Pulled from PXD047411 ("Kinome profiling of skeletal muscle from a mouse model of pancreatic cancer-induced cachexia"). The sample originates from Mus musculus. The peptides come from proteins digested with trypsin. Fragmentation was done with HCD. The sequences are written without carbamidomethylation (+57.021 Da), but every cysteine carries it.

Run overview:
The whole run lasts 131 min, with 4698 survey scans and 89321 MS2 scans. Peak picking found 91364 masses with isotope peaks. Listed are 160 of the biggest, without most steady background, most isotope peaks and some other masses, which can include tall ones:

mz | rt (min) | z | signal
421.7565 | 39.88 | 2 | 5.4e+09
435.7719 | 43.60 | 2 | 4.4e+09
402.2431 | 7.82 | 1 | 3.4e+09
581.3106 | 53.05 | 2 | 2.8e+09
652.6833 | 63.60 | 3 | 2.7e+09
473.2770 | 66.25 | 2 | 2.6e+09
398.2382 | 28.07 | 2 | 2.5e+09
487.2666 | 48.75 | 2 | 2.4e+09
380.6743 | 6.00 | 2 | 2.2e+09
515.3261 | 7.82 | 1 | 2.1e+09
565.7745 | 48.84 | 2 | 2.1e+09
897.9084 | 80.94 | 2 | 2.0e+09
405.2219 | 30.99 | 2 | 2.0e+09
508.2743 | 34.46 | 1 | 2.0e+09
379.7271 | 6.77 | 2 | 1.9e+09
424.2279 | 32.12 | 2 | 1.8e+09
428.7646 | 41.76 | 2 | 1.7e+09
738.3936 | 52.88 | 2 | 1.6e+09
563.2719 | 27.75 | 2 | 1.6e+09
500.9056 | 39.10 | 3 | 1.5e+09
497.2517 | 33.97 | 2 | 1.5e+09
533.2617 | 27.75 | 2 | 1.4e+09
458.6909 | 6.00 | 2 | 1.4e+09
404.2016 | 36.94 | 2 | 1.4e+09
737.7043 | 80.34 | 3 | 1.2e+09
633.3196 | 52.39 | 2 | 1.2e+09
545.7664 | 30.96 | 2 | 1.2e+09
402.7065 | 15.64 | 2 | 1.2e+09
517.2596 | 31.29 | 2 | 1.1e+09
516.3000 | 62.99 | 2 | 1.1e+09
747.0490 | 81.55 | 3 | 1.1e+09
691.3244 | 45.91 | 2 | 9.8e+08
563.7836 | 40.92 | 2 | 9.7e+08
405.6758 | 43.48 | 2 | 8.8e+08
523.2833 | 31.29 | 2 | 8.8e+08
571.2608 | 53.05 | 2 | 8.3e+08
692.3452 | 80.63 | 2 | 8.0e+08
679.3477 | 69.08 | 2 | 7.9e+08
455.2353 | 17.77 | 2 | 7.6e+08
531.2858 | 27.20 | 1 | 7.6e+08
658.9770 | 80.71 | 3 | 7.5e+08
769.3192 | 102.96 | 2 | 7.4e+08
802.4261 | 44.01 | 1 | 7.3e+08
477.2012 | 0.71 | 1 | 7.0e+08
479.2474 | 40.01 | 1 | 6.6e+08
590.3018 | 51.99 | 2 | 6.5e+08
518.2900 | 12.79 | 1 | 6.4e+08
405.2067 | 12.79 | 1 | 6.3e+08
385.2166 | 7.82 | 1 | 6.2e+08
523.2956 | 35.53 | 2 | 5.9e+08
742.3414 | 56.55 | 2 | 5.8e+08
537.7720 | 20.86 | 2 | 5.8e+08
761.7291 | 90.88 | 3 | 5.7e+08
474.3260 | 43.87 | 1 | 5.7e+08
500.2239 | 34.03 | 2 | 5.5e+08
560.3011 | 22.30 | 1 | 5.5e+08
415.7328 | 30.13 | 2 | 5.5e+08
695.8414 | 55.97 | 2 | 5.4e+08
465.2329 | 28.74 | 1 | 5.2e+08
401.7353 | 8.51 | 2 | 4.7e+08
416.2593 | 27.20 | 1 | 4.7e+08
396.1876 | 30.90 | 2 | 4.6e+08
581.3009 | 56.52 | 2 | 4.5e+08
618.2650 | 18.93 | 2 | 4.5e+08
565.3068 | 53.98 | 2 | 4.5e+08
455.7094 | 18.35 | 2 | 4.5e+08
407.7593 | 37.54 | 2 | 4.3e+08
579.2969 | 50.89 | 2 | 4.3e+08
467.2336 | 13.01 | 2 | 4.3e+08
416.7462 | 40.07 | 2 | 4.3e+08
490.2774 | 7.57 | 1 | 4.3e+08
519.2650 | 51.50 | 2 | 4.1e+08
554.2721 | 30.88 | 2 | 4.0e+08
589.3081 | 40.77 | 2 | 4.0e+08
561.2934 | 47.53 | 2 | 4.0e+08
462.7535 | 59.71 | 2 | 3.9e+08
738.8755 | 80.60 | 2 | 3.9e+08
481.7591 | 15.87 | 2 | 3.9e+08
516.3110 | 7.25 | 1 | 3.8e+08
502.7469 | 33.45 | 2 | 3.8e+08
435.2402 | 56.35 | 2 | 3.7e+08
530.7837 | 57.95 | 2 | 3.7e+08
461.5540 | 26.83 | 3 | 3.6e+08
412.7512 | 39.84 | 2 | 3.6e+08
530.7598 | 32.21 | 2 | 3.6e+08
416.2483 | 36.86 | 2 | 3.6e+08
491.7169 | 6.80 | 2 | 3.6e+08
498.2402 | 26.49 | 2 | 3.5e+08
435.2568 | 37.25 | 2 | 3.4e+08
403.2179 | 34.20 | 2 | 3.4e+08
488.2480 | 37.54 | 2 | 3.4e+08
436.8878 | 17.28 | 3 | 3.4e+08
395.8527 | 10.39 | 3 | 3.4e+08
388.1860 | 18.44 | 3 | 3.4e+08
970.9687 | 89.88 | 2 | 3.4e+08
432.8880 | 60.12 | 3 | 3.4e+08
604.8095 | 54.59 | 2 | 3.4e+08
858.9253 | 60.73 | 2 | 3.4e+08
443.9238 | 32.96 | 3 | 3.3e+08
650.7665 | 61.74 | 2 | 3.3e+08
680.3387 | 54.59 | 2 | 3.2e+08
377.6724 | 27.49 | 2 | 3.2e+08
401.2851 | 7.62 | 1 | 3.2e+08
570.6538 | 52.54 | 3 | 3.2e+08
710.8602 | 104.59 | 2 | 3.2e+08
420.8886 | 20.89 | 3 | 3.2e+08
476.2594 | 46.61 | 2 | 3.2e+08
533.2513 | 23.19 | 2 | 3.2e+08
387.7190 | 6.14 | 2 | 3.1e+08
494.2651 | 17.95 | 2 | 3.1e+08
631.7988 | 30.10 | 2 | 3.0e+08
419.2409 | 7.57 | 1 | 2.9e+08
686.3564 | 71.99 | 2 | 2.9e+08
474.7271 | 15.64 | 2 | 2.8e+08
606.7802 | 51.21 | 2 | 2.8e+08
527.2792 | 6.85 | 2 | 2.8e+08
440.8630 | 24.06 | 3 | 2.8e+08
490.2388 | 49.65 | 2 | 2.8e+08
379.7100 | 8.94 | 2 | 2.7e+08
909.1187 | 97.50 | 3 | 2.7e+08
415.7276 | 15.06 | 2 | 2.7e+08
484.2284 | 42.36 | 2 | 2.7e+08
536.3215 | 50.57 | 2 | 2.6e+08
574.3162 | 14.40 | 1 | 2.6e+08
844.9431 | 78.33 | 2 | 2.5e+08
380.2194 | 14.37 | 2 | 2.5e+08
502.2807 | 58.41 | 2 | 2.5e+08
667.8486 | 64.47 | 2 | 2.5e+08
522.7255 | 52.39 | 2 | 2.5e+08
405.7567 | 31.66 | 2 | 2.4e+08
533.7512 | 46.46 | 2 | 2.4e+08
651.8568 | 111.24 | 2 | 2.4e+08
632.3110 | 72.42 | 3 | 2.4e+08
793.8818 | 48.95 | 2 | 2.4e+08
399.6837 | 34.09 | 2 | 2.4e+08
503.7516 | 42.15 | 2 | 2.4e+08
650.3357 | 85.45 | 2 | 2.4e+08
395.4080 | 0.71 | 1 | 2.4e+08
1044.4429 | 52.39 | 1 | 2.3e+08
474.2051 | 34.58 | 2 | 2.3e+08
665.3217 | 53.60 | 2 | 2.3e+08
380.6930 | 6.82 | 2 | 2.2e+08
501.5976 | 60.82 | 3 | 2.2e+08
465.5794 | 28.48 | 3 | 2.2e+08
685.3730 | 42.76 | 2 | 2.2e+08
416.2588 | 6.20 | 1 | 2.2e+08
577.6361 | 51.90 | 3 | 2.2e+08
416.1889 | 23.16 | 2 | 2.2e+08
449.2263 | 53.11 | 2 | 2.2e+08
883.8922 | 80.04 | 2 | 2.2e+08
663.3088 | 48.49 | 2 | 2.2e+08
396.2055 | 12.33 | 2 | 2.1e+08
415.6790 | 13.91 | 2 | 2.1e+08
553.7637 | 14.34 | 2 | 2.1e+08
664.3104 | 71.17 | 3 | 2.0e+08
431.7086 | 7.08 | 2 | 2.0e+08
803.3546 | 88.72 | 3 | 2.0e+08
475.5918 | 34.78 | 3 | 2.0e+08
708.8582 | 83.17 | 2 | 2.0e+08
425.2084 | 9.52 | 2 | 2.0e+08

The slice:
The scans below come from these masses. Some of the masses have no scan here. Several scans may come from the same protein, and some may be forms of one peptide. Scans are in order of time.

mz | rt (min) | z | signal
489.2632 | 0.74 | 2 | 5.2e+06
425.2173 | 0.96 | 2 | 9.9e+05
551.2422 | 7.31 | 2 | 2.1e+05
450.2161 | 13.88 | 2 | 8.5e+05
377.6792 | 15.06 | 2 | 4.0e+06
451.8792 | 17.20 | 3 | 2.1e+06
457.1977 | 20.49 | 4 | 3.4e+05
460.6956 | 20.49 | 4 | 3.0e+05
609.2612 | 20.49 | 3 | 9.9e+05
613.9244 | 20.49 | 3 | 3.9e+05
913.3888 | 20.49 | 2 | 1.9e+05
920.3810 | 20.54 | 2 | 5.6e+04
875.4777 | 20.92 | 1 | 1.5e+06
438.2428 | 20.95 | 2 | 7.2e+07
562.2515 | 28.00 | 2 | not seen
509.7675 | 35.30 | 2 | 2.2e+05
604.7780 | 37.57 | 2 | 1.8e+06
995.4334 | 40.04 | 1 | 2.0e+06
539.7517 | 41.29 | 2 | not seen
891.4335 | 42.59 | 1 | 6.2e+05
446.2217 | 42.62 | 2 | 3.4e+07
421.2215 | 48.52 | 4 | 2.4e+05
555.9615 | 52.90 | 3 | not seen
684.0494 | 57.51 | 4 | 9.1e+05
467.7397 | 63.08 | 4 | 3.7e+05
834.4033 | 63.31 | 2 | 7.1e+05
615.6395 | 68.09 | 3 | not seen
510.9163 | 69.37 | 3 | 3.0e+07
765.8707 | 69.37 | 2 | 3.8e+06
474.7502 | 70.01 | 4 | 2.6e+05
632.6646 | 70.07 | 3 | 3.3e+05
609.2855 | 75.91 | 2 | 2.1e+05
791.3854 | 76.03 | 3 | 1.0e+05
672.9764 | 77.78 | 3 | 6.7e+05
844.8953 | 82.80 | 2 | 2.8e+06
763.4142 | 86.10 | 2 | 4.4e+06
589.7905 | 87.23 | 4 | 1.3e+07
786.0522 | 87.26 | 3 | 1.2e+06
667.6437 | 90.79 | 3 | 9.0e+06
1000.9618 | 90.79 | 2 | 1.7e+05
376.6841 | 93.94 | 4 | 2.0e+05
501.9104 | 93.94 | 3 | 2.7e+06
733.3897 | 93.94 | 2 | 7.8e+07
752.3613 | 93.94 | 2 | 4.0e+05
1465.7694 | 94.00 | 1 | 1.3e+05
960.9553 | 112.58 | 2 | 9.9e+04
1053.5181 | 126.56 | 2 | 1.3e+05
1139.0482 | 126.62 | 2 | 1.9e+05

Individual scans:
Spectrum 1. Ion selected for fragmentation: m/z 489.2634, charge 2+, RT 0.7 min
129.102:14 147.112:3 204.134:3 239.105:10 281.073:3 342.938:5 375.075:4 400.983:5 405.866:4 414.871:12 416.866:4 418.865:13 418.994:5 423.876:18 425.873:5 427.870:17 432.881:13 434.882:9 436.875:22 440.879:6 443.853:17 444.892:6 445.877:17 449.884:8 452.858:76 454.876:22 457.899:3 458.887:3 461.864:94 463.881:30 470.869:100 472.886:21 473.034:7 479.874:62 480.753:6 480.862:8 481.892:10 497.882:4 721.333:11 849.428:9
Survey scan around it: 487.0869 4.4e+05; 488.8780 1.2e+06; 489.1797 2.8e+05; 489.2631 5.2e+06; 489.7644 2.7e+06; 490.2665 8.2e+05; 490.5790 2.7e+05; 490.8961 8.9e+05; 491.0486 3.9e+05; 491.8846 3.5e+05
Possible peptides:
#1 KKEEATSGK [90%]
Labelled peaks: 129.102 y1-H2O, 147.112 y1, 204.134 y2, 480.753 prec-NH3^2, 721.333 y7, 849.428 y8

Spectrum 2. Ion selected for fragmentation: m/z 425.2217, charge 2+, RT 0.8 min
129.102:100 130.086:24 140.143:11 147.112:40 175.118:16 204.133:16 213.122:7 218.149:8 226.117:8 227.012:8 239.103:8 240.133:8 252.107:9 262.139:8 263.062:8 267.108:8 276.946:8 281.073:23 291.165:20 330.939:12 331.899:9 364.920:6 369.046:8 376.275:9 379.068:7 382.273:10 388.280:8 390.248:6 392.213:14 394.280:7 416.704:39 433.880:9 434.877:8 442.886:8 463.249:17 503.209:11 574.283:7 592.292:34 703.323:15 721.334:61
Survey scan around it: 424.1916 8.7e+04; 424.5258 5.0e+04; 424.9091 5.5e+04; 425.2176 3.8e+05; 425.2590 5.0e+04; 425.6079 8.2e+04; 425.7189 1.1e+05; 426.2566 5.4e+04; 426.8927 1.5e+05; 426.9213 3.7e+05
Relative to scan 1, the neutral mass is about 128.08 Da lighter. The peaks in common include scan 1's y1, y2 and y7.
Possible peptides:
#1 KEEATSGK [90%]
Labelled peaks: 129.102 y1-H2O, 130.086 y1-NH3, 147.112 y1, 204.133 y2, 240.133 b2-H2O, 291.165 y3, 392.213 y4, 416.704 prec-NH3^2, 463.249 y5, 574.283 y6-H2O, 592.292 y6, 703.323 b7, 721.334 y7

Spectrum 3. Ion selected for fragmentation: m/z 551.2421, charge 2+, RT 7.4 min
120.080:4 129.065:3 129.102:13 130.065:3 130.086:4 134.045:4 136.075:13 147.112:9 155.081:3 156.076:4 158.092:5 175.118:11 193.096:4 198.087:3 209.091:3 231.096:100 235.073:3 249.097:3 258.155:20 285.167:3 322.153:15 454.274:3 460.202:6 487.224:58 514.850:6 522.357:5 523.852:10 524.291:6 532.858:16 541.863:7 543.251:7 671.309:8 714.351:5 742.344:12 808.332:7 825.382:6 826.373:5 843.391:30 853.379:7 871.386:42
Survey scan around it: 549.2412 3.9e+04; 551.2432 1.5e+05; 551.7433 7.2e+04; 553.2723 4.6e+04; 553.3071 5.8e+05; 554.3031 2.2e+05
Possible peptides:
#1 QREEQAEPD [99%]
Labelled peaks: 134.045 y1, 231.096 y2, 285.167 b2, 543.251 b4, 671.309 b5, 714.351 a6, 742.344 b6, 843.391 a7, 853.379 b7-H2O, 871.386 b7

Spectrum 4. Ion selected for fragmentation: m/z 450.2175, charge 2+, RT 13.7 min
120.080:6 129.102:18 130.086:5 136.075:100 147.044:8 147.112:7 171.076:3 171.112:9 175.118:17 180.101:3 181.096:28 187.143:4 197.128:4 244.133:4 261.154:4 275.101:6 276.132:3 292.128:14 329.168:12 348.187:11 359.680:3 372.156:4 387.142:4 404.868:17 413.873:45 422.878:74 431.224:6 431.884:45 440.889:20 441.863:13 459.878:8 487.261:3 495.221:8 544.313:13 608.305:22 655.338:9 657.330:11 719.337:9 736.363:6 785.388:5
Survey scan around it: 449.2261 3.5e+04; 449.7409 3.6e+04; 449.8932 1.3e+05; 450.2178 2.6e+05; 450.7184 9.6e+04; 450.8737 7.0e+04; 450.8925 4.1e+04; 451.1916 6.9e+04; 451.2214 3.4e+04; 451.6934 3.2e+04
Possible peptides:
#1 YQIM(ox)SNK [99%]
Labelled peaks: 129.102 y1-H2O, 130.086 y1-NH3, 136.075 imm(Y), 147.112 y1, 261.154 y2, 275.101 b2-NH3, 292.128 b2, 348.187 y3, 359.680 y6-H2O^2, 431.224 y4-CH4SO, 495.221 y4, 608.305 y5, 719.337 y6-NH3, 736.363 y6

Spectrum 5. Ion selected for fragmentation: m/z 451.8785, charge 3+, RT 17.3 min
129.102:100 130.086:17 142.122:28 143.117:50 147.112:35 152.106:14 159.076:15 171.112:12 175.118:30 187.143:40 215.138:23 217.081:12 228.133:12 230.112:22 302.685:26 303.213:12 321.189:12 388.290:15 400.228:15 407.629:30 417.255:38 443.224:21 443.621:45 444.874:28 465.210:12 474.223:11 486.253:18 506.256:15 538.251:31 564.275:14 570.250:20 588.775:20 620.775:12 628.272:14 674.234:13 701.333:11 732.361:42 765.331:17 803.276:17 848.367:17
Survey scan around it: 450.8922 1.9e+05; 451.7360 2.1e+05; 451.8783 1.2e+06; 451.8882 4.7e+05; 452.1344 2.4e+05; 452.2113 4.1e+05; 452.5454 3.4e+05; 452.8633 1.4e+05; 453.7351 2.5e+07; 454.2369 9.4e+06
Possible peptides:
#1 LTGAVM(ox)HYGNM(ox)K [99%]
Labelled peaks: 129.102 y1-H2O, 130.086 y1-NH3, 147.112 y1, 187.143 a2, 215.138 b2, 228.133 internal-GAV, 230.112 internal-TGA, 465.210 y4, 538.251 y10-CH4SO^2, 564.275 y5-CH4SO, 570.250 y10^2, 588.775 y11-CH4SO^2, 620.775 y11^2, 628.272 y5, 701.333 y6-CH4SO, 765.331 y6, 848.367 y7-CH4SO

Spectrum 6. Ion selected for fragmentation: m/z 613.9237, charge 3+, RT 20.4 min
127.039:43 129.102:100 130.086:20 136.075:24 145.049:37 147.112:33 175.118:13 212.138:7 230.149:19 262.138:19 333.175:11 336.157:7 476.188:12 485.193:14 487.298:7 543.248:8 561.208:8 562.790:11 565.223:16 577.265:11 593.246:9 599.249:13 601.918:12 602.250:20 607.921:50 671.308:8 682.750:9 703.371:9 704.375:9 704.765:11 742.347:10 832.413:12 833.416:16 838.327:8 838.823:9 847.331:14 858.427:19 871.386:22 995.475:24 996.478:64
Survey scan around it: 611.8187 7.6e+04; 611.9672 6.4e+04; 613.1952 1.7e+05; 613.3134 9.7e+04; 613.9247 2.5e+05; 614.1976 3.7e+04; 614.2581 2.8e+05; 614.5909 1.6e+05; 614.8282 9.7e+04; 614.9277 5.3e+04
Relative to scan 3, this peptide measures about 738.28 Da heavier. Shared peaks include scan 3's b4, b5, b6 and b7.
Possible peptides:
#1 QREEQAEPDGTEVADK, carrying a calcium ion in place of two protons (+37.947 Da) at an undetermined site [90%]
Labelled peaks: 129.102 y1-H2O, 130.086 y1-NH3, 147.112 y1, 262.138 y2, 333.175 y3, 336.157 b5^2, 476.188 y9-H2O^2, 485.193 y9^2, 543.248 b4, 561.208 b9^2, 607.921 prec-H2O^3, 671.308 b5, 704.765 b12^2, 742.347 b6, 838.327 b15-H2O^2, 838.823 b15-NH3^2, 847.331 b15^2, 871.386 b7

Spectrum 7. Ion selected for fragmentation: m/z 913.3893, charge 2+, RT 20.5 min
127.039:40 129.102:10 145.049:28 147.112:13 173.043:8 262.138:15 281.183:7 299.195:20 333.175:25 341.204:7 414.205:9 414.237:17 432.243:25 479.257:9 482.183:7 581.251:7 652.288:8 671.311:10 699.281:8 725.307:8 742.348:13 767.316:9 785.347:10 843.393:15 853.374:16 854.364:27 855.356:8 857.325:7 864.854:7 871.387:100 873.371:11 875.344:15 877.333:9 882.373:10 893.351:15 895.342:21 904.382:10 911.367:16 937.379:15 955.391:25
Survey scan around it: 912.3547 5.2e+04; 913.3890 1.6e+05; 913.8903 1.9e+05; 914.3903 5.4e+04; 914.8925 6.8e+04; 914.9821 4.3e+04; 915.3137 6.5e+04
Relative to scan 6, this peptide measures about 13.99 Da lighter. Recurring here: that scan's b5, b6, b7, y1, y2 and y3.
Possible peptides:
#1 QREEQAEPDGTEVADK + an aluminium ion in place of three protons (+23.958 Da) (site open) [90%]
Labelled peaks: 129.102 y1-H2O, 147.112 y1, 262.138 y2, 333.175 y3, 414.205 b3, 414.237 y4-H2O, 432.243 y4, 671.311 b5, 742.348 b6, 843.393 a7, 853.374 b7-H2O, 854.364 b7-NH3, 871.387 b7, 904.382 prec-H2O^2, 937.379 y9-H2O, 955.391 y9

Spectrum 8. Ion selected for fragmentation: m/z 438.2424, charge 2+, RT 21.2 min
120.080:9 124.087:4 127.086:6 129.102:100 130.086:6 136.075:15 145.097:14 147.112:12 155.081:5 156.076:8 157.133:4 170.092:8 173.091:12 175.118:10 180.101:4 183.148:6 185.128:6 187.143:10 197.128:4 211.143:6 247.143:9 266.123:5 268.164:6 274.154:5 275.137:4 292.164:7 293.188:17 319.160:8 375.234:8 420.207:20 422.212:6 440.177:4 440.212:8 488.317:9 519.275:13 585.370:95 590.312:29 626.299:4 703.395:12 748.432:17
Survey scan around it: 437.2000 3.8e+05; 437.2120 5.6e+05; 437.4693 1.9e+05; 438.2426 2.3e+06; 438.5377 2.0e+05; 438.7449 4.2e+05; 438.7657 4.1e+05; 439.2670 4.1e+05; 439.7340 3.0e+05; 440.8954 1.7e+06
Possible peptides:
#1 ATIAVTGDK [99%]
Labelled peaks: 129.102 y1-H2O, 130.086 y1-NH3, 145.097 a2, 147.112 y1, 155.081 b2-H2O, 173.091 b2, 268.164 b3-H2O, 319.160 y3, 420.207 y4, 519.275 y5, 590.312 y6, 703.395 y7

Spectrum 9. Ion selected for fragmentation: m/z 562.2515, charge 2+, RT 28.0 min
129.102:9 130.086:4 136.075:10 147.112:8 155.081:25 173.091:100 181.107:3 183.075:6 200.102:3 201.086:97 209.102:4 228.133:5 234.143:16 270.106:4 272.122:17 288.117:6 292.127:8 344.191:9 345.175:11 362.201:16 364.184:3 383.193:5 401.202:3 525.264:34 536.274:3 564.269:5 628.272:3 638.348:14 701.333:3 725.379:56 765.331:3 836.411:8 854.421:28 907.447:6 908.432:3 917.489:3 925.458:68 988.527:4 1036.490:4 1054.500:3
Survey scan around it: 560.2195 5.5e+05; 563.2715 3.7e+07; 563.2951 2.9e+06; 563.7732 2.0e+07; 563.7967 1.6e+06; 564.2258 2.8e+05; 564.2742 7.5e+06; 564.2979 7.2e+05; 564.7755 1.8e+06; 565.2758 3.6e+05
Compared with scan 5, the neutral mass is about 230.13 Da lighter. The peaks in common include scan 5's y1, y5 and y6.
Possible peptides:
#1 GAVMHYGNM(ox)K [65%]
#2 other [35%]
Labelled peaks: 129.102 y1-H2O, 130.086 y1-NH3, 136.075 imm(Y), 147.112 y1, 228.133 b3, 344.191 y3-CH4SO, 628.272 y5, 701.333 y6-CH4SO, 765.331 y6

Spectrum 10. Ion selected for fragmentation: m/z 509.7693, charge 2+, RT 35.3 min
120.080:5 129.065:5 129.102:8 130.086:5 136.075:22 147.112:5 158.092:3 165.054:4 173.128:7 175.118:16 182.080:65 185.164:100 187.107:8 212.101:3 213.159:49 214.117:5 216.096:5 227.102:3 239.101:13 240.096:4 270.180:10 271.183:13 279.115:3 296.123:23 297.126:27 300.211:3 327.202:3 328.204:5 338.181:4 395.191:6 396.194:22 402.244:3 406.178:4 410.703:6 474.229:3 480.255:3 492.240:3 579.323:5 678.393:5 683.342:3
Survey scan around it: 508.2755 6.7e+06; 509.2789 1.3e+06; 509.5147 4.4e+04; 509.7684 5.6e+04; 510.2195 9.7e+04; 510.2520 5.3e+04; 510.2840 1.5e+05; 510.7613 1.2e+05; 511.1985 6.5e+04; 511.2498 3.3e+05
Possible peptides:
#1 NPEVVAAYR [90%]
Labelled peaks: 136.075 imm(Y), 158.092 y1-NH3, 175.118 y1, 212.101 b2, 338.181 y2, 480.255 y4, 579.323 y5, 678.393 y6

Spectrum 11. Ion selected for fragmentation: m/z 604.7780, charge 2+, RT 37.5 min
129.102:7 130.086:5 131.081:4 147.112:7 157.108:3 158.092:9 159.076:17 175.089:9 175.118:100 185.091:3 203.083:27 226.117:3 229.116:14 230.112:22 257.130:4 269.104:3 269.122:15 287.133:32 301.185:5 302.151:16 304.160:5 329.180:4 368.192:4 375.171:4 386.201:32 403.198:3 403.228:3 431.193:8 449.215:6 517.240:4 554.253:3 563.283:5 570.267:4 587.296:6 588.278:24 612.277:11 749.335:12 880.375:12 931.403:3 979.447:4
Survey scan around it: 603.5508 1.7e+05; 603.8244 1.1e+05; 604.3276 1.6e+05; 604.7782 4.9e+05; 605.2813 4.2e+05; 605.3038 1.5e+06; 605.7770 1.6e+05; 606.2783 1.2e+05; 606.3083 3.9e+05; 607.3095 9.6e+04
Possible peptides:
#1 TGAVMHYGNMK [99%]
Labelled peaks: 129.102 y1-H2O, 130.086 y1-NH3, 131.081 a2, 147.112 y1, 159.076 b2, 230.112 b3, 301.185 a4, 302.151 internal-AVM, 329.180 b4, 375.171 y6^2, 449.215 y4, 554.253 y10^2, 612.277 y5, 749.335 y6, 880.375 y7, 931.403 b9, 979.447 y8

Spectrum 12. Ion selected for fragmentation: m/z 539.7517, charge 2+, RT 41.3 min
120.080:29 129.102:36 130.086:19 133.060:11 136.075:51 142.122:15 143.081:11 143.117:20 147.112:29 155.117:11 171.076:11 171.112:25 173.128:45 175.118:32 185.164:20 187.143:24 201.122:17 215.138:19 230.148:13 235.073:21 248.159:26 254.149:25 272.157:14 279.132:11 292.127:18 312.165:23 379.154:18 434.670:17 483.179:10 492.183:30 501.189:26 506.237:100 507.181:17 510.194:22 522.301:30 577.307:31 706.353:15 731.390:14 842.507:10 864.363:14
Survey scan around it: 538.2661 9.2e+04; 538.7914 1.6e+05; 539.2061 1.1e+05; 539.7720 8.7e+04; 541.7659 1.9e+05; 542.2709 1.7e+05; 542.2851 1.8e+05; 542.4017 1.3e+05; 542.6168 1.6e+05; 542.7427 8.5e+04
Possible peptides:
#1 LTGAVM(ox)HYGN [30%]
#2 other [70%]
Labelled peaks: 133.060 y1, 136.075 imm(Y), 187.143 a2, 215.138 b2, 254.149 b3-H2O, 272.157 b3, 864.363 y8

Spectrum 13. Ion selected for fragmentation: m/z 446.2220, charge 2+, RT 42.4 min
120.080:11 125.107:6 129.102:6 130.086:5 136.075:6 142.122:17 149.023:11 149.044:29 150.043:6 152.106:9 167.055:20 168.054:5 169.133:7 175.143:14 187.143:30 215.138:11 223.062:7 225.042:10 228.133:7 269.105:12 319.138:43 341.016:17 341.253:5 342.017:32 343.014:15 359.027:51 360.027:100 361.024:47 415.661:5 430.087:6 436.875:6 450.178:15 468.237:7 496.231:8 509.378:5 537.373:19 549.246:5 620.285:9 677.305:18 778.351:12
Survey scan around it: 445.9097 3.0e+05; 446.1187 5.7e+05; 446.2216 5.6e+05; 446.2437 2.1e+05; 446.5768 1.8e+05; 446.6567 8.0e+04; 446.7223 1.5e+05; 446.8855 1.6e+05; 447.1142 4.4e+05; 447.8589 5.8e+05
Possible peptides:
#1 LTGAVMHY [99%]
Labelled peaks: 136.075 imm(Y), 187.143 a2, 215.138 b2, 228.133 internal-GAV, 319.138 y2, 450.178 y3, 549.246 y4, 620.285 y5, 677.305 y6, 778.351 y7

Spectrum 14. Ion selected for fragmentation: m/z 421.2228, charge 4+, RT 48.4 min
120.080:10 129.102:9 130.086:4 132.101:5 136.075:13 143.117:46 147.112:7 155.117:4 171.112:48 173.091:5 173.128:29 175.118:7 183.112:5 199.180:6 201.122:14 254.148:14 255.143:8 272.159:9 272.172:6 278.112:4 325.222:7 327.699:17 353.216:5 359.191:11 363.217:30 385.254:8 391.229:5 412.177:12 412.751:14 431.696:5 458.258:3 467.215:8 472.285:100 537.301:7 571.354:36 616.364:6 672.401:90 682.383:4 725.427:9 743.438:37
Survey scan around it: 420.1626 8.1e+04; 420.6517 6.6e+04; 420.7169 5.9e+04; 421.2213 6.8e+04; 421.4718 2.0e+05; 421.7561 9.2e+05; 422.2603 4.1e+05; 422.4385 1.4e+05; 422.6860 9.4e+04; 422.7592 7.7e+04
Possible peptides: unknown

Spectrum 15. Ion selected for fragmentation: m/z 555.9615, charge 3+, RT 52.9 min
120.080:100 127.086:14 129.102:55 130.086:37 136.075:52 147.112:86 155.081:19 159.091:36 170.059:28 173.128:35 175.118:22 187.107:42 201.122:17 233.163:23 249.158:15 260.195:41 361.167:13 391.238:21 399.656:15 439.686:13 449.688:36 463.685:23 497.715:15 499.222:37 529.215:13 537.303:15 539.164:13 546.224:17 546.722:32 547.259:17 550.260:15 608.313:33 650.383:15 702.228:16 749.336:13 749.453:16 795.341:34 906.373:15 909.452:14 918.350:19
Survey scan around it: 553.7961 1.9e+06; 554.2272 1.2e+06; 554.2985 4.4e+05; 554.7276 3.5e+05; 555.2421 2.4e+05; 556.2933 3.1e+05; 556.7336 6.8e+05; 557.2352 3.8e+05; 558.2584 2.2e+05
Possible peptides:
#1 MTHLHEPAVLYNLK [90%]
Labelled peaks: 129.102 y1-H2O, 130.086 y1-NH3, 136.075 imm(Y), 147.112 y1, 260.195 y2, 537.303 y4, 650.383 y5, 749.336 b6, 749.453 y6

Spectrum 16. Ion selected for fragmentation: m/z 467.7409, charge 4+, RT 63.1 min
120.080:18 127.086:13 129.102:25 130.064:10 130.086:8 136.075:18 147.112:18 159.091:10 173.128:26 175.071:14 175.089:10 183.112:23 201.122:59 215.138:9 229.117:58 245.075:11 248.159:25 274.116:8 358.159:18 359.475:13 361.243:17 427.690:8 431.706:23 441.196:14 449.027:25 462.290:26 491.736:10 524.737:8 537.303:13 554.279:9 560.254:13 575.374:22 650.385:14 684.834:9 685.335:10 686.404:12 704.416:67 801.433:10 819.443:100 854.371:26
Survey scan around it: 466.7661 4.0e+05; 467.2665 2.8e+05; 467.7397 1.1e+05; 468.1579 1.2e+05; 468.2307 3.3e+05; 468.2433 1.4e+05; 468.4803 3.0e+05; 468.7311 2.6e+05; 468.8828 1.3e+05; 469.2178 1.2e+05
Against scan 15, this peptide measures about 202.07 Da heavier. Recurring here: scan 15's y1, y4 and y5.
Possible peptides:
#1 AMMTHLHEPAVLYNLK [90%]
Labelled peaks: 129.102 y1-H2O, 130.086 y1-NH3, 136.075 imm(Y), 147.112 y1, 175.089 a2, 524.737 b9^2, 537.303 y4, 560.254 b10^2, 650.385 y5

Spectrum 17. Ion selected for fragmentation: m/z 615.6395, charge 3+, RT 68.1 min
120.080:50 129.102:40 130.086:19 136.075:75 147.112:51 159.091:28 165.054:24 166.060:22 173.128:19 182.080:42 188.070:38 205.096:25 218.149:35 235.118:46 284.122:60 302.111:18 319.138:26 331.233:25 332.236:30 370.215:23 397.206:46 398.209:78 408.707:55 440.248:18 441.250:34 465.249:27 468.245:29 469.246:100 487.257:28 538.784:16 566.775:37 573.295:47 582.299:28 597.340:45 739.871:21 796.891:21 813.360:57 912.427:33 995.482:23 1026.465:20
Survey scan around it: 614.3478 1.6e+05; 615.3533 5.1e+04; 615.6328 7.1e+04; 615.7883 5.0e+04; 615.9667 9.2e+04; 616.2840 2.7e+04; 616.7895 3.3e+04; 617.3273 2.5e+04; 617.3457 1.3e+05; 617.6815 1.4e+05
Possible peptides:
#1 RQEAPPHIFSISDNAY [85%]
#2 other [15%]
Labelled peaks: 120.080 imm(F), 136.075 imm(Y), 182.080 y1, 408.707 b7^2, 465.249 b8^2, 538.784 b9^2, 573.295 b10-H2O^2, 582.299 b5, 739.871 b13^2, 796.891 b14^2

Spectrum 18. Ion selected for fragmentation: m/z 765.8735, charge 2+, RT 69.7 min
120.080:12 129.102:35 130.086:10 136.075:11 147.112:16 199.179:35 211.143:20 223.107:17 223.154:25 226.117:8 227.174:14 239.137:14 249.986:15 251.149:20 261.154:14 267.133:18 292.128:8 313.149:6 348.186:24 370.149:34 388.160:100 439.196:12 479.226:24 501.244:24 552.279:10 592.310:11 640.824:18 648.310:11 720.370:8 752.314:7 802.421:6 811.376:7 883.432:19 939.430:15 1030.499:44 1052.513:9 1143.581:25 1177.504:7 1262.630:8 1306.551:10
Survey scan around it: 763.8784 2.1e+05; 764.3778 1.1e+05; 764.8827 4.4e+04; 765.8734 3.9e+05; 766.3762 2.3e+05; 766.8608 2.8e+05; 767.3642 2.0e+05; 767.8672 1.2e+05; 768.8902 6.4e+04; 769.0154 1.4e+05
Against scan 4, the neutral mass is about 631.31 Da heavier. Recurring here: scan 4's y1, y2 and y3.
Possible peptides:
#1 SYHIFYQIMSNK [99%]
Labelled peaks: 120.080 imm(F), 129.102 y1-H2O, 130.086 y1-NH3, 136.075 imm(Y), 147.112 y1, 223.107 a2, 223.154 internal-HI-CO, 251.149 internal-HI, 261.154 y2, 292.128 internal-YQ, 348.186 y3, 370.149 b3-H2O, 388.160 b3, 439.196 internal-FYQ, 479.226 y4, 501.244 b4, 552.279 internal-IFYQ, 592.310 y5, 640.824 y10^2, 648.310 b5, 720.370 y6, 811.376 b6, 883.432 y7, 939.430 b7, 1030.499 y8, 1052.513 b8, 1143.581 y9, 1262.630 y10-H2O

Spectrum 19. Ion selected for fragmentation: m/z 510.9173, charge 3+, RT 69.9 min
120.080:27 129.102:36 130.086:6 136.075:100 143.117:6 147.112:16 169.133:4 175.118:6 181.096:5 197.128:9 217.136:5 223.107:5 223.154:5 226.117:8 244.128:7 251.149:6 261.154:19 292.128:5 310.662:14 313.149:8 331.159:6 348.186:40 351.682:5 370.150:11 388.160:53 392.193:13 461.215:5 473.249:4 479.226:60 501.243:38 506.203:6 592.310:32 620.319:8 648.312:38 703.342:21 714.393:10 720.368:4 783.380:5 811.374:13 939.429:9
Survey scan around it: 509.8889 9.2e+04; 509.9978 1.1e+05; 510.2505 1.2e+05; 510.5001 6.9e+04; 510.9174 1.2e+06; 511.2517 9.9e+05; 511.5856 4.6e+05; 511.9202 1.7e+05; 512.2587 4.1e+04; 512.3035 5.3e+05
Same neutral mass as scan 18, in a different charge state and at about the same time. The peaks in common include scan 18's b6, b7, y1, y2, y3, y4, y5 and y6.
Possible peptides:
#1 SYHIFYQIMSNK [99%]
Labelled peaks: 120.080 imm(F), 129.102 y1-H2O, 130.086 y1-NH3, 136.075 imm(Y), 147.112 y1, 223.107 a2, 223.154 internal-HI-CO, 244.128 y2-NH3, 251.149 internal-HI, 261.154 y2, 292.128 internal-YQ, 331.159 y3-NH3, 348.186 y3, 351.682 y6-H2O^2, 370.150 b3-H2O, 388.160 b3, 461.215 y4-H2O, 473.249 a4, 479.226 y4, 501.243 b4, 592.310 y5, 620.319 a5, 648.312 b5, 703.342 y6-NH3, 720.368 y6, 783.380 a6, 811.374 b6, 939.429 b7

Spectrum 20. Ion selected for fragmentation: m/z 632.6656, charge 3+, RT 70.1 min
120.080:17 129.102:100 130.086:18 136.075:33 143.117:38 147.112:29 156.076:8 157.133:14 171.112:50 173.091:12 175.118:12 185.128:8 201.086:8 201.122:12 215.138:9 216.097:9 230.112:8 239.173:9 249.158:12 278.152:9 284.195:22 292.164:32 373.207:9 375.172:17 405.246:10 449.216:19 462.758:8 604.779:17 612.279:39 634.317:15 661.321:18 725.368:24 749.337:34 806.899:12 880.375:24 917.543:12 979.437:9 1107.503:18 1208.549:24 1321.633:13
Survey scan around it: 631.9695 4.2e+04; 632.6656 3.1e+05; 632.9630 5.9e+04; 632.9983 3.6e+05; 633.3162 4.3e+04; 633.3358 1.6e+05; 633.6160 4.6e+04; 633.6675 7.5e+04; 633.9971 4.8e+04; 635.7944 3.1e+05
Compared with scan 11, this peptide measures about 687.43 Da heavier. Recurring here: that scan's y1, y4, y5, y6, y6^2, y7 and y8. Moved by the same mass: that scan's b3 to 917.543 (b9 here).
Possible peptides:
#1 VAIYKLTGAVMHYGNMK [99%]
Labelled peaks: 129.102 y1-H2O, 130.086 y1-NH3, 136.075 imm(Y), 143.117 a2, 147.112 y1, 157.133 internal-AI-CO, 171.112 b2, 185.128 internal-AI, 215.138 internal-LT, 230.112 internal-TGA, 278.152 y2, 284.195 b3, 292.164 internal-YK, 375.172 y6^2, 405.246 internal-IYK, 449.216 y4, 604.779 y11^2, 612.279 y5, 661.321 y12^2, 725.368 y13^2, 749.337 y6, 806.899 y14^2, 880.375 y7, 917.543 b9, 979.437 y8, 1107.503 y10, 1208.549 y11, 1321.633 y12

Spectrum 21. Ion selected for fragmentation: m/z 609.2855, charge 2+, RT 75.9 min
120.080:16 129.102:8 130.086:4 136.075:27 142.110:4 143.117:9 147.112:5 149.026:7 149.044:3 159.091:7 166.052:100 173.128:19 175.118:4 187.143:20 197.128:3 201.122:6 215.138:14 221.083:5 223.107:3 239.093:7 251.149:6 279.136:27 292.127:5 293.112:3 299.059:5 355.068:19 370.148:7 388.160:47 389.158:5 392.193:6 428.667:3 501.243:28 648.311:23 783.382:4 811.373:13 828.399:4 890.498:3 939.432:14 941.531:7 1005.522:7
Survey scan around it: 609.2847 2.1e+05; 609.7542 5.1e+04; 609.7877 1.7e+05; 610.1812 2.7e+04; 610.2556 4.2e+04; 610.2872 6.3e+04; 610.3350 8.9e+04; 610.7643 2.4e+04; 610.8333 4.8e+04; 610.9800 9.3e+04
Relative to scan 19, this peptide measures about 313.17 Da lighter. Shared peaks include that scan's b3, b4, b5, b6 and b7. Moved by the same mass: scan 19's y4 to 166.052 (y1 here), y5 to 279.136 (y2 here).
Possible peptides:
#1 SYHIFYQIM(ox) [99%]
Labelled peaks: 120.080 imm(F), 136.075 imm(Y), 166.052 y1, 215.138 y2-CH4SO, 223.107 a2, 251.149 internal-HI, 279.136 y2, 292.127 internal-YQ, 370.148 b3-H2O, 388.160 b3, 501.243 b4, 648.311 b5, 783.382 a6, 811.373 b6, 939.432 b7

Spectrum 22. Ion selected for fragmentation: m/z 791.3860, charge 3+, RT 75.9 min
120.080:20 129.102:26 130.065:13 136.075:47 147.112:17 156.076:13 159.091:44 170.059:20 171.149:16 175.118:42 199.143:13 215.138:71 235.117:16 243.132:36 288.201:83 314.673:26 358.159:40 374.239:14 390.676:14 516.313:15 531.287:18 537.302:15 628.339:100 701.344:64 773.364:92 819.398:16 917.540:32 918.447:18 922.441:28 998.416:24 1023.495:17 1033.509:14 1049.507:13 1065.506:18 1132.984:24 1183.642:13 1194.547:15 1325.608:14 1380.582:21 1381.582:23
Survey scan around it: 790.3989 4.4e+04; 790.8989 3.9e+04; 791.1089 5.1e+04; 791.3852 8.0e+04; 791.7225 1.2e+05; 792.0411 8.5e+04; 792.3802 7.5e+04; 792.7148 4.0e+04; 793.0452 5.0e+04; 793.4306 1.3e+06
Possible peptides:
#1 IEDMAM(ox)MTHLHEPAVLYNLK [35%]
#2 IEDMAMM(ox)THLHEPAVLYNLK [35%]
#3 IEDM(ox)AMMTHLHEPAVLYNLK [20%]
Labelled peaks under the best match: 129.102 y1-H2O, 136.075 imm(Y), 147.112 y1, 215.138 a2, 243.132 b2, 358.159 b3, 374.239 y3, 537.302 y4, 917.540 y8, 1033.509 y18-CH4SO^2, 1065.506 y18^2, 1183.642 y10
Likely co-fragmented peptide: KDLYANNVMSGGTTMYPGIADR (3+), giving 175.118 y1, 531.287 y5, 628.339 y6, 819.398 b7, 922.441 y8, 1049.507 b9, 1325.608 y13

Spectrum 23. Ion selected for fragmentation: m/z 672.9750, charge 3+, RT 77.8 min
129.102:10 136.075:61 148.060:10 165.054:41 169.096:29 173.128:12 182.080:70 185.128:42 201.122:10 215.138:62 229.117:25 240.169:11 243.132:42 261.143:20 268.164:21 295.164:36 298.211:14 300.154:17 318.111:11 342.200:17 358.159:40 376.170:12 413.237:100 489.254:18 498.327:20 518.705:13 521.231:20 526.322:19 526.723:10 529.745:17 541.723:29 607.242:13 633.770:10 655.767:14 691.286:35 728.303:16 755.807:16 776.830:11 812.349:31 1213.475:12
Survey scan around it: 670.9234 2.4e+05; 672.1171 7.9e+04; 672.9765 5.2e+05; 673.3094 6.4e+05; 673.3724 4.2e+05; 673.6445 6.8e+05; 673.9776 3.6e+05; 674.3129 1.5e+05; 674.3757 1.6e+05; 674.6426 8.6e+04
Possible peptides:
#1 IEDMAMM(ox)THLHEPAVLY [55%]
#2 IEDMAM(ox)MTHLHEPAVLY [30%]
#3 IEDM(ox)AMMTHLHEPAVLY [10%]
Labelled peaks under the best match: 136.075 imm(Y), 182.080 y1, 215.138 a2, 243.132 b2, 268.164 internal-PAV, 295.164 y2, 318.111 internal-DMA, 358.159 b3, 489.254 internal-THLH, 728.303 b12^2, 776.830 b13^2, 812.349 b14^2

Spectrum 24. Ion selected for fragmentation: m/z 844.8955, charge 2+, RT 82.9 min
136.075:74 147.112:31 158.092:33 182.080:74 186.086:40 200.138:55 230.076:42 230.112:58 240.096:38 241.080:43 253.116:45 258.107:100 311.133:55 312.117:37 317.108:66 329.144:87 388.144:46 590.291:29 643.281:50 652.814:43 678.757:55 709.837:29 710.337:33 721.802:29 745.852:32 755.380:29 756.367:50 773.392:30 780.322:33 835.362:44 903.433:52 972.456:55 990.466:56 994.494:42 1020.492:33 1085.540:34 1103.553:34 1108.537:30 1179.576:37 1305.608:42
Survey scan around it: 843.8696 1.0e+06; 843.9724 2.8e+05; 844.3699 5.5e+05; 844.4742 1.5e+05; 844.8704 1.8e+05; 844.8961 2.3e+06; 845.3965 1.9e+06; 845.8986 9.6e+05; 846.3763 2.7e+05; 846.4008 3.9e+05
Possible peptides:
#1 QEAPPHIFSISDNAY [90%]
Labelled peaks: 136.075 imm(Y), 158.092 internal-NA-CO, 182.080 y1, 186.086 internal-NA, 230.076 internal-DN, 230.112 a2, 240.096 b2-H2O, 241.080 b2-NH3, 253.116 y2, 258.107 b2, 311.133 b3-H2O, 312.117 b3-NH3, 317.108 internal-SDN, 329.144 b3, 388.144 internal-SDNA, 643.281 b6-NH3, 652.814 b12-H2O^2, 709.837 b13-H2O^2, 710.337 b13-NH3^2, 745.852 b14-NH3^2, 755.380 b7-H2O, 756.367 b7-NH3, 773.392 b7, 903.433 b8-NH3, 990.466 b9-NH3, 1103.553 b10-NH3, 1305.608 b12-NH3

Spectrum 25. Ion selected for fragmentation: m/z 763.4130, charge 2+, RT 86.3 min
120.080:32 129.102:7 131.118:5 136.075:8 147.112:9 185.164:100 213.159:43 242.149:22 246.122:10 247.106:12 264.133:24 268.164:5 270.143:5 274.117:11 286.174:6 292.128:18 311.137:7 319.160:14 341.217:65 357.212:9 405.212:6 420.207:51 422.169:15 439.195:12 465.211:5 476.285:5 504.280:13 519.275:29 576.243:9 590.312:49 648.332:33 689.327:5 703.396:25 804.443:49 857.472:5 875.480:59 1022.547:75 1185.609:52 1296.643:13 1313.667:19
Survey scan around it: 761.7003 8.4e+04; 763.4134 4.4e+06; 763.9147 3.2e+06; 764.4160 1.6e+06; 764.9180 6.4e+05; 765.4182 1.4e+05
Compared with scan 8, this peptide measures about 650.34 Da heavier. The peaks in common include that scan's y1, y3, y4, y5, y6 and y7.
Possible peptides:
#1 VIQYFATIAVTGDK [99%]
Labelled peaks: 120.080 imm(F), 129.102 y1-H2O, 136.075 imm(Y), 147.112 y1, 185.164 a2, 213.159 b2, 242.149 internal-IQ, 264.133 internal-QY-CO, 268.164 internal-ATI-H2O, 286.174 internal-ATI, 292.128 internal-QY, 311.137 internal-YF, 319.160 y3, 341.217 b3, 357.212 internal-ATIA, 405.212 internal-IQY, 420.207 y4, 439.195 internal-QYF, 476.285 a4, 504.280 b4, 519.275 y5, 590.312 y6, 648.332 y12-H2O^2, 703.396 y7, 804.443 y8, 857.472 y9-H2O, 875.480 y9, 1022.547 y10, 1185.609 y11, 1296.643 y12-NH3, 1313.667 y12

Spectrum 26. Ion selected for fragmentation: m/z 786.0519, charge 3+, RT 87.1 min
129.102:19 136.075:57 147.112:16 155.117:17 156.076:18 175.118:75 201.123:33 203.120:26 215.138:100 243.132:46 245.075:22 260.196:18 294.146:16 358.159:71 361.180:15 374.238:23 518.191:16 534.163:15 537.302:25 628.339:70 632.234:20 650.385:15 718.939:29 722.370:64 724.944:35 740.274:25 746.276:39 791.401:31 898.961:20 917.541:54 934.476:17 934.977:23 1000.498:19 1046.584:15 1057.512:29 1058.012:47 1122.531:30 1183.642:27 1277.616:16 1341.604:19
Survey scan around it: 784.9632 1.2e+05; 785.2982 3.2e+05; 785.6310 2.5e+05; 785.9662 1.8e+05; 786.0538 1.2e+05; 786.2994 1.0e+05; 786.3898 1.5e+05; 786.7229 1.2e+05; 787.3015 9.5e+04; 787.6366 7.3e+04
Against scan 16, the neutral mass is about 488.20 Da heavier. Shared peaks include scan 16's y1, y4 and y5.
Possible peptides:
#1 IEDMAMMTHLHEPAVLYNLK [99%]
Labelled peaks: 129.102 y1-H2O, 136.075 imm(Y), 147.112 y1, 215.138 a2, 243.132 b2, 245.075 internal-ED, 260.196 y2, 358.159 b3, 374.238 y3, 537.302 y4, 650.385 y5, 898.961 y15^2, 917.541 y8, 934.476 y16^2, 934.977 y16^2 13C, 1046.584 y9, 1057.512 y18^2, 1058.012 y18^2 13C, 1183.642 y10

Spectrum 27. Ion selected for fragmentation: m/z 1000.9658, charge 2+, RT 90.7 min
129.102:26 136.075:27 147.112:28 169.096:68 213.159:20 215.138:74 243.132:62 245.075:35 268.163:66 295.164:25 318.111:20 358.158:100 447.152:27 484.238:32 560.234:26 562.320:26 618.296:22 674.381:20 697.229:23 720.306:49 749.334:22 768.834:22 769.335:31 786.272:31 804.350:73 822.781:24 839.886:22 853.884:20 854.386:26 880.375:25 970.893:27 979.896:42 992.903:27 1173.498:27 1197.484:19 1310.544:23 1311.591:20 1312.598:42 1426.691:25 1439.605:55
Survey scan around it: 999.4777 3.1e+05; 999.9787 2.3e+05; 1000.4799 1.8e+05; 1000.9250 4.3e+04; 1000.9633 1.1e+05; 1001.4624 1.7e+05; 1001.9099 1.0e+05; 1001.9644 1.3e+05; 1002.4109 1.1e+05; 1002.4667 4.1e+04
Compared with scan 26, the neutral mass is about 355.22 Da lighter. Recurring here: scan 26's b2 and b3. Moved by the same mass: scan 26's y5 to 295.164 (y2 here), y8 to 562.320 (y5 here).
Possible peptides:
#1 IEDMAMMTHLHEPAVLY [99%]
Labelled peaks: 136.075 imm(Y), 169.096 internal-PA, 213.159 internal-VL, 215.138 a2, 243.132 b2, 245.075 internal-ED, 268.163 internal-PAV, 295.164 y2, 318.111 internal-DMA, 358.158 b3, 447.152 internal-EDMA, 560.234 b5, 562.320 y5, 720.306 b12^2, 768.834 b13^2, 769.335 b13^2 13C, 804.350 b14^2, 853.884 b15^2, 854.386 b15^2 13C, 1173.498 b10, 1439.605 b12

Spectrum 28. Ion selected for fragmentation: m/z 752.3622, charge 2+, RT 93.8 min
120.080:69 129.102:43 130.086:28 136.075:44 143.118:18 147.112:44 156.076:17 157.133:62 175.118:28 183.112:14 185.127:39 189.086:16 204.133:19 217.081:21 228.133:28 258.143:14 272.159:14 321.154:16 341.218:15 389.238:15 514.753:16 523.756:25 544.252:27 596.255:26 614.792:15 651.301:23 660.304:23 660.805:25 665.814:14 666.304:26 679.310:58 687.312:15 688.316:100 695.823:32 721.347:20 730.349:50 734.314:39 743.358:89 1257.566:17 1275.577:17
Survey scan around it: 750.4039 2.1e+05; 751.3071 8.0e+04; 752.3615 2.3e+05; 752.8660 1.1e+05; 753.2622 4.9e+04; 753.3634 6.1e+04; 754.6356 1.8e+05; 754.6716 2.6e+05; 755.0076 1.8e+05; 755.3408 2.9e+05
Possible peptides:
#1 LASADIETYLLEK, carrying a calcium ion in place of two protons (+37.947 Da) at an undetermined site [90%]
Labelled peaks: 129.102 y1-H2O, 130.086 y1-NH3, 136.075 imm(Y), 147.112 y1, 157.133 a2, 185.127 b2, 258.143 y2-H2O, 272.159 b3, 389.238 y3, 514.753 y8-H2O^2, 523.756 y8^2, 651.301 y11-H2O^2, 660.304 y11^2, 660.805 y11^2 13C, 687.312 y12-NH3^2, 695.823 y12^2, 743.358 prec-H2O^2

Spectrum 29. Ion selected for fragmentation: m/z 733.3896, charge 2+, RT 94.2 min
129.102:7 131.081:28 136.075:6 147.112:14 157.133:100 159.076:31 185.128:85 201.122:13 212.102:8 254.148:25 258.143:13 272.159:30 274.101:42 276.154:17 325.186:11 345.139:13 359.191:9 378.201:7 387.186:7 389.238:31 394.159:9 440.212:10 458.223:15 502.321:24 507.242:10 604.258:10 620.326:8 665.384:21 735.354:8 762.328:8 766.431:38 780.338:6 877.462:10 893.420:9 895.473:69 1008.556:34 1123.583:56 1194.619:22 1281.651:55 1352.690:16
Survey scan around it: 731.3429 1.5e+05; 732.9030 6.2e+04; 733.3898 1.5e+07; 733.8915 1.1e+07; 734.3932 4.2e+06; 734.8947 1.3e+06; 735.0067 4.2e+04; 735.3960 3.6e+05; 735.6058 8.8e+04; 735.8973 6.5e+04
Compared with scan 28, this peptide measures about 37.95 Da lighter. Recurring here: that scan's b2, b3, y1 and y3.
Possible peptides:
#1 LASADIETYLLEK [99%]
Labelled peaks: 129.102 y1-H2O, 131.081 internal-AS-CO, 136.075 imm(Y), 147.112 y1, 157.133 a2, 159.076 internal-AS, 185.128 b2, 254.148 b3-H2O, 258.143 y2-H2O, 272.159 b3, 274.101 internal-SAD, 276.154 y2, 325.186 b4-H2O, 345.139 internal-ASAD, 378.201 internal-TYL, 387.186 internal-SADI, 389.238 y3, 394.159 internal-ETY, 440.212 b5-H2O, 458.223 b5, 502.321 y4, 507.242 internal-IETY, 665.384 y5, 766.431 y6, 877.462 y7-H2O, 895.473 y7, 1008.556 y8, 1123.583 y9, 1194.619 y10, 1281.651 y11, 1352.690 y12

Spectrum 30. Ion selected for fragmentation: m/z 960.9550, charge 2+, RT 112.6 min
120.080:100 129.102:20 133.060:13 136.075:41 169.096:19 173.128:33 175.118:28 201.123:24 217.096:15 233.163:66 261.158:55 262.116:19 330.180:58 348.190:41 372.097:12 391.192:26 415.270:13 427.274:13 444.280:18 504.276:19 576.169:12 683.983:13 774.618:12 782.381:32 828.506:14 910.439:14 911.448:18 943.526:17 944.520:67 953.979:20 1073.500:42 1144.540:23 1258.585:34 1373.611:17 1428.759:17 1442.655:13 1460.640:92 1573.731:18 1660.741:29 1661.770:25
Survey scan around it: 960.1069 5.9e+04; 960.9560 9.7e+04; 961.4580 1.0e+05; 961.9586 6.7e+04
Possible peptides:
#1 IFSISDNAYQFMLTDR [99%]
Labelled peaks: 120.080 imm(F), 136.075 imm(Y), 173.128 internal-SI-CO, 175.118 y1, 201.123 internal-SI, 233.163 a2, 261.158 b2, 330.180 b3-H2O, 348.190 b3, 391.192 y3, 504.276 y4, 782.381 y6, 910.439 y7, 1073.500 y8, 1144.540 y9, 1258.585 y10, 1373.611 y11, 1460.640 y12, 1573.731 y13, 1660.741 y14

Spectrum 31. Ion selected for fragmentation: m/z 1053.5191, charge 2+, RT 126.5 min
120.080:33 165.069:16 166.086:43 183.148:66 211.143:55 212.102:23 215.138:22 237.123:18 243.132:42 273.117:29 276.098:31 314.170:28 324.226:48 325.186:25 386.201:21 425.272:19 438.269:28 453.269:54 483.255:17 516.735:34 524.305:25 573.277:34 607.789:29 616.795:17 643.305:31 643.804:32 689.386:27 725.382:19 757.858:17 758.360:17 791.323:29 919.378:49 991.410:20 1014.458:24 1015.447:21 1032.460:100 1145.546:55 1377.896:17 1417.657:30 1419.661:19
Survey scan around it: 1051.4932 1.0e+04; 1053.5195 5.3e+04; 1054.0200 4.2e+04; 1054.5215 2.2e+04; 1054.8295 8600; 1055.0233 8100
Possible peptides:
#1 M(ox)QGTLEDQIISANPLLEAF [90%]
Labelled peaks: 120.080 imm(F), 166.086 y1, 212.102 b2-CH4SO, 237.123 y2, 273.117 internal-SAN, 276.098 b2, 314.170 internal-LEA, 324.226 internal-PLL, 325.186 internal-NPL, 386.201 internal-ISAN, 438.269 internal-NPLL, 453.269 internal-PLLE, 483.255 b5-CH4SO, 524.305 internal-PLLEA, 689.386 y6, 791.323 b7, 919.378 b8, 1014.458 b9-H2O, 1032.460 b9, 1145.546 b10, 1417.657 b13

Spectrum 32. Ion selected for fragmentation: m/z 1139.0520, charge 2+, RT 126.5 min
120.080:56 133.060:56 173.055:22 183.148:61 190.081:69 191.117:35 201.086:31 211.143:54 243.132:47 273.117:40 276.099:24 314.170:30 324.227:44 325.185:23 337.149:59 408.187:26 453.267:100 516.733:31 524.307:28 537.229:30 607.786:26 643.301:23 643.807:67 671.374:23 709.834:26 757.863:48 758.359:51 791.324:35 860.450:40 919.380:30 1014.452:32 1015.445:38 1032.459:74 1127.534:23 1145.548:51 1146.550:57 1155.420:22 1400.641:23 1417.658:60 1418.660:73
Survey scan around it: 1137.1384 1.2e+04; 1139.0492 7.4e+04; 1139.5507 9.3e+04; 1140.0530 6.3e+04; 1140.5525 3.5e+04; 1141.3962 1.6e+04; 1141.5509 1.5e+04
Relative to scan 31, this peptide measures about 171.07 Da heavier. Shared peaks include that scan's b2, b7, b8, b9, b10 and b13. Moved by the same mass: scan 31's y1 to 337.149 (y3 here), y2 to 408.187 (y4 here), y6 to 860.450 (y8 here).
Possible peptides:
#1 M(ox)QGTLEDQIISANPLLEAFGN [98%]
Labelled peaks: 120.080 imm(F), 133.060 y1, 173.055 y2-NH3, 183.148 internal-PL-CO, 190.081 y2, 201.086 internal-EA, 211.143 internal-PL, 243.132 internal-LE, 273.117 internal-SAN, 276.099 b2, 314.170 internal-LEA, 324.227 internal-PLL, 325.185 internal-NPL, 337.149 y3, 408.187 y4, 453.267 internal-PLLE, 524.307 internal-PLLEA, 537.229 y5, 671.374 internal-PLLEAF, 791.324 b7, 860.450 y8, 919.380 b8, 1014.452 b9-H2O, 1015.445 b9-NH3, 1032.459 b9, 1127.534 b10-H2O, 1145.548 b10, 1146.550 b10 13C, 1400.641 b13-NH3, 1417.658 b13, 1418.660 b13 13C

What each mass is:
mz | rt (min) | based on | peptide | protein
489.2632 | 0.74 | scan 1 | KKEEATSGK | Myh4 (or a close relative)
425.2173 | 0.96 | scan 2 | KEEATSGK | Myh4 (or a close relative)
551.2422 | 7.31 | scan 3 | QREEQAEPD | Myh4 (or a close relative)
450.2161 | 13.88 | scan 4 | YQIM(ox)SNK | Myh4 (or a close relative)
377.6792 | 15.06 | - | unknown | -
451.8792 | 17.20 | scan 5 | LTGAVM(ox)HYGNM(ox)K | Myh4 (or a close relative)
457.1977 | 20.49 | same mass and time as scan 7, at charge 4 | QREEQAEPDGTEVADK with an aluminium ion in place of three protons (+23.958 Da); the site is not settled | Myh4 (or a close relative)
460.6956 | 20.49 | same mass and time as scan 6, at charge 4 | QREEQAEPDGTEVADK + a calcium ion in place of two protons (+37.947 Da) (site open) | Myh4 (or a close relative)
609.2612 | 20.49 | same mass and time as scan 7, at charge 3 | QREEQAEPDGTEVADK with an aluminium ion in place of three protons (+23.958 Da); the site is not settled | Myh4 (or a close relative)
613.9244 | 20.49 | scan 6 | QREEQAEPDGTEVADK plus a calcium ion in place of two protons (+37.947 Da), site not determined | Myh4 (or a close relative)
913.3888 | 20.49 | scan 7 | QREEQAEPDGTEVADK with an aluminium ion in place of three protons (+23.958 Da) (unlocalised) | Myh4 (or a close relative)
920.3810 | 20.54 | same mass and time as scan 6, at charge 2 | QREEQAEPDGTEVADK with a calcium ion in place of two protons (+37.947 Da) (unlocalised) | Myh4 (or a close relative)
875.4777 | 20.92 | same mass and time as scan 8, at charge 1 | ATIAVTGDK | Myh4 (or a close relative)
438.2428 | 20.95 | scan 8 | ATIAVTGDK | Myh4 (or a close relative)
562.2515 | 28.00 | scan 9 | GAVMHYGNM(ox)K (uncertain) | Myh4 (or a close relative), if the peptide is right
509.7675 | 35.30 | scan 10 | NPEVVAAYR | Myh4 (or a close relative)
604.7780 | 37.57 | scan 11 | TGAVMHYGNMK | Myh4 (or a close relative)
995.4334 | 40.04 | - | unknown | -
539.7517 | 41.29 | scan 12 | LTGAVM(ox)HYGN (only a guess) | Myh4 (or a close relative), if the peptide is right
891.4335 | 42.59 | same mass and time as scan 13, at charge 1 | LTGAVMHY | Myh4 (or a close relative)
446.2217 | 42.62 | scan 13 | LTGAVMHY | Myh4 (or a close relative)
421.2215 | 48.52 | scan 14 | unknown | -
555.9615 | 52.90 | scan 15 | MTHLHEPAVLYNLK | Myh4 (or a close relative)
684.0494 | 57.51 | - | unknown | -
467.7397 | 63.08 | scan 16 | AMMTHLHEPAVLYNLK | Myh4 (or a close relative)
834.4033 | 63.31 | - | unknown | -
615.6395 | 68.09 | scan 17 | RQEAPPHIFSISDNAY | Myh4 (or a close relative)
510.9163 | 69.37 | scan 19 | SYHIFYQIMSNK | Myh4 (or a close relative)
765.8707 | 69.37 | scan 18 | SYHIFYQIMSNK | Myh4 (or a close relative)
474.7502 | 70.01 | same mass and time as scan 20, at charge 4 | VAIYKLTGAVMHYGNMK | Myh4
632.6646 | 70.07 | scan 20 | VAIYKLTGAVMHYGNMK | Myh4
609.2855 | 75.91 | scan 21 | SYHIFYQIM(ox) | Myh4 (or a close relative)
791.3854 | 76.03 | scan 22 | IEDMAM(ox)MTHLHEPAVLYNLK (site uncertain) | Myh4 (or a close relative)
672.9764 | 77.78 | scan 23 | IEDMAMM(ox)THLHEPAVLY (site uncertain) | Myh4 (or a close relative)
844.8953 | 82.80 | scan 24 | QEAPPHIFSISDNAY | Myh4 (or a close relative)
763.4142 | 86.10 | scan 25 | VIQYFATIAVTGDK | Myh4 (or a close relative)
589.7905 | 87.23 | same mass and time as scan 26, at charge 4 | IEDMAMMTHLHEPAVLYNLK | Myh4 (or a close relative)
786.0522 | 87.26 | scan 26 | IEDMAMMTHLHEPAVLYNLK | Myh4 (or a close relative)
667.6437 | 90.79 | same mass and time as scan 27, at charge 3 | IEDMAMMTHLHEPAVLY | Myh4 (or a close relative)
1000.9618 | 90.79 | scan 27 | IEDMAMMTHLHEPAVLY | Myh4 (or a close relative)
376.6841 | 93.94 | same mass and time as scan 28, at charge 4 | LASADIETYLLEK and a calcium ion in place of two protons (+37.947 Da), position not fixed by the fragments | Myh4 (or a close relative)
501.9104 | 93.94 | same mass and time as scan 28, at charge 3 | LASADIETYLLEK and a calcium ion in place of two protons (+37.947 Da), position not fixed by the fragments | Myh4 (or a close relative)
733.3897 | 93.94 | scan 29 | LASADIETYLLEK | Myh4 (or a close relative)
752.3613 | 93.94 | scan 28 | LASADIETYLLEK + a calcium ion in place of two protons (+37.947 Da) (site open) | Myh4 (or a close relative)
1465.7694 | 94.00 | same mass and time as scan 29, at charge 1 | LASADIETYLLEK | Myh4 (or a close relative)
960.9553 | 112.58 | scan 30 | IFSISDNAYQFMLTDR | Myh4 (or a close relative)
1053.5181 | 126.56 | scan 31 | M(ox)QGTLEDQIISANPLLEAF | Myh4 (or a close relative)
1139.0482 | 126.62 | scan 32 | M(ox)QGTLEDQIISANPLLEAFGN | Myh4 (or a close relative)

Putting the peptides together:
- Scans 1, 2, 3, 4, 5, 6, 7, 8, 10, 11, 13, 15, 16, 17, 18, 19, 20, 21, 22, 23, 24, 25, 26, 27, 28, 29, 30, 31 and 32: 24 peptides of Myosin-4 (Myh4, Q5SX39). These scans cover residues 88-107, 136-144, 148-170, 192-235, 261-273, 285-296, 350-366 and 371-386 of its 1939 residues. 23 of the peptides could also come from a close relative. Scans 9 and 12 may belong here too.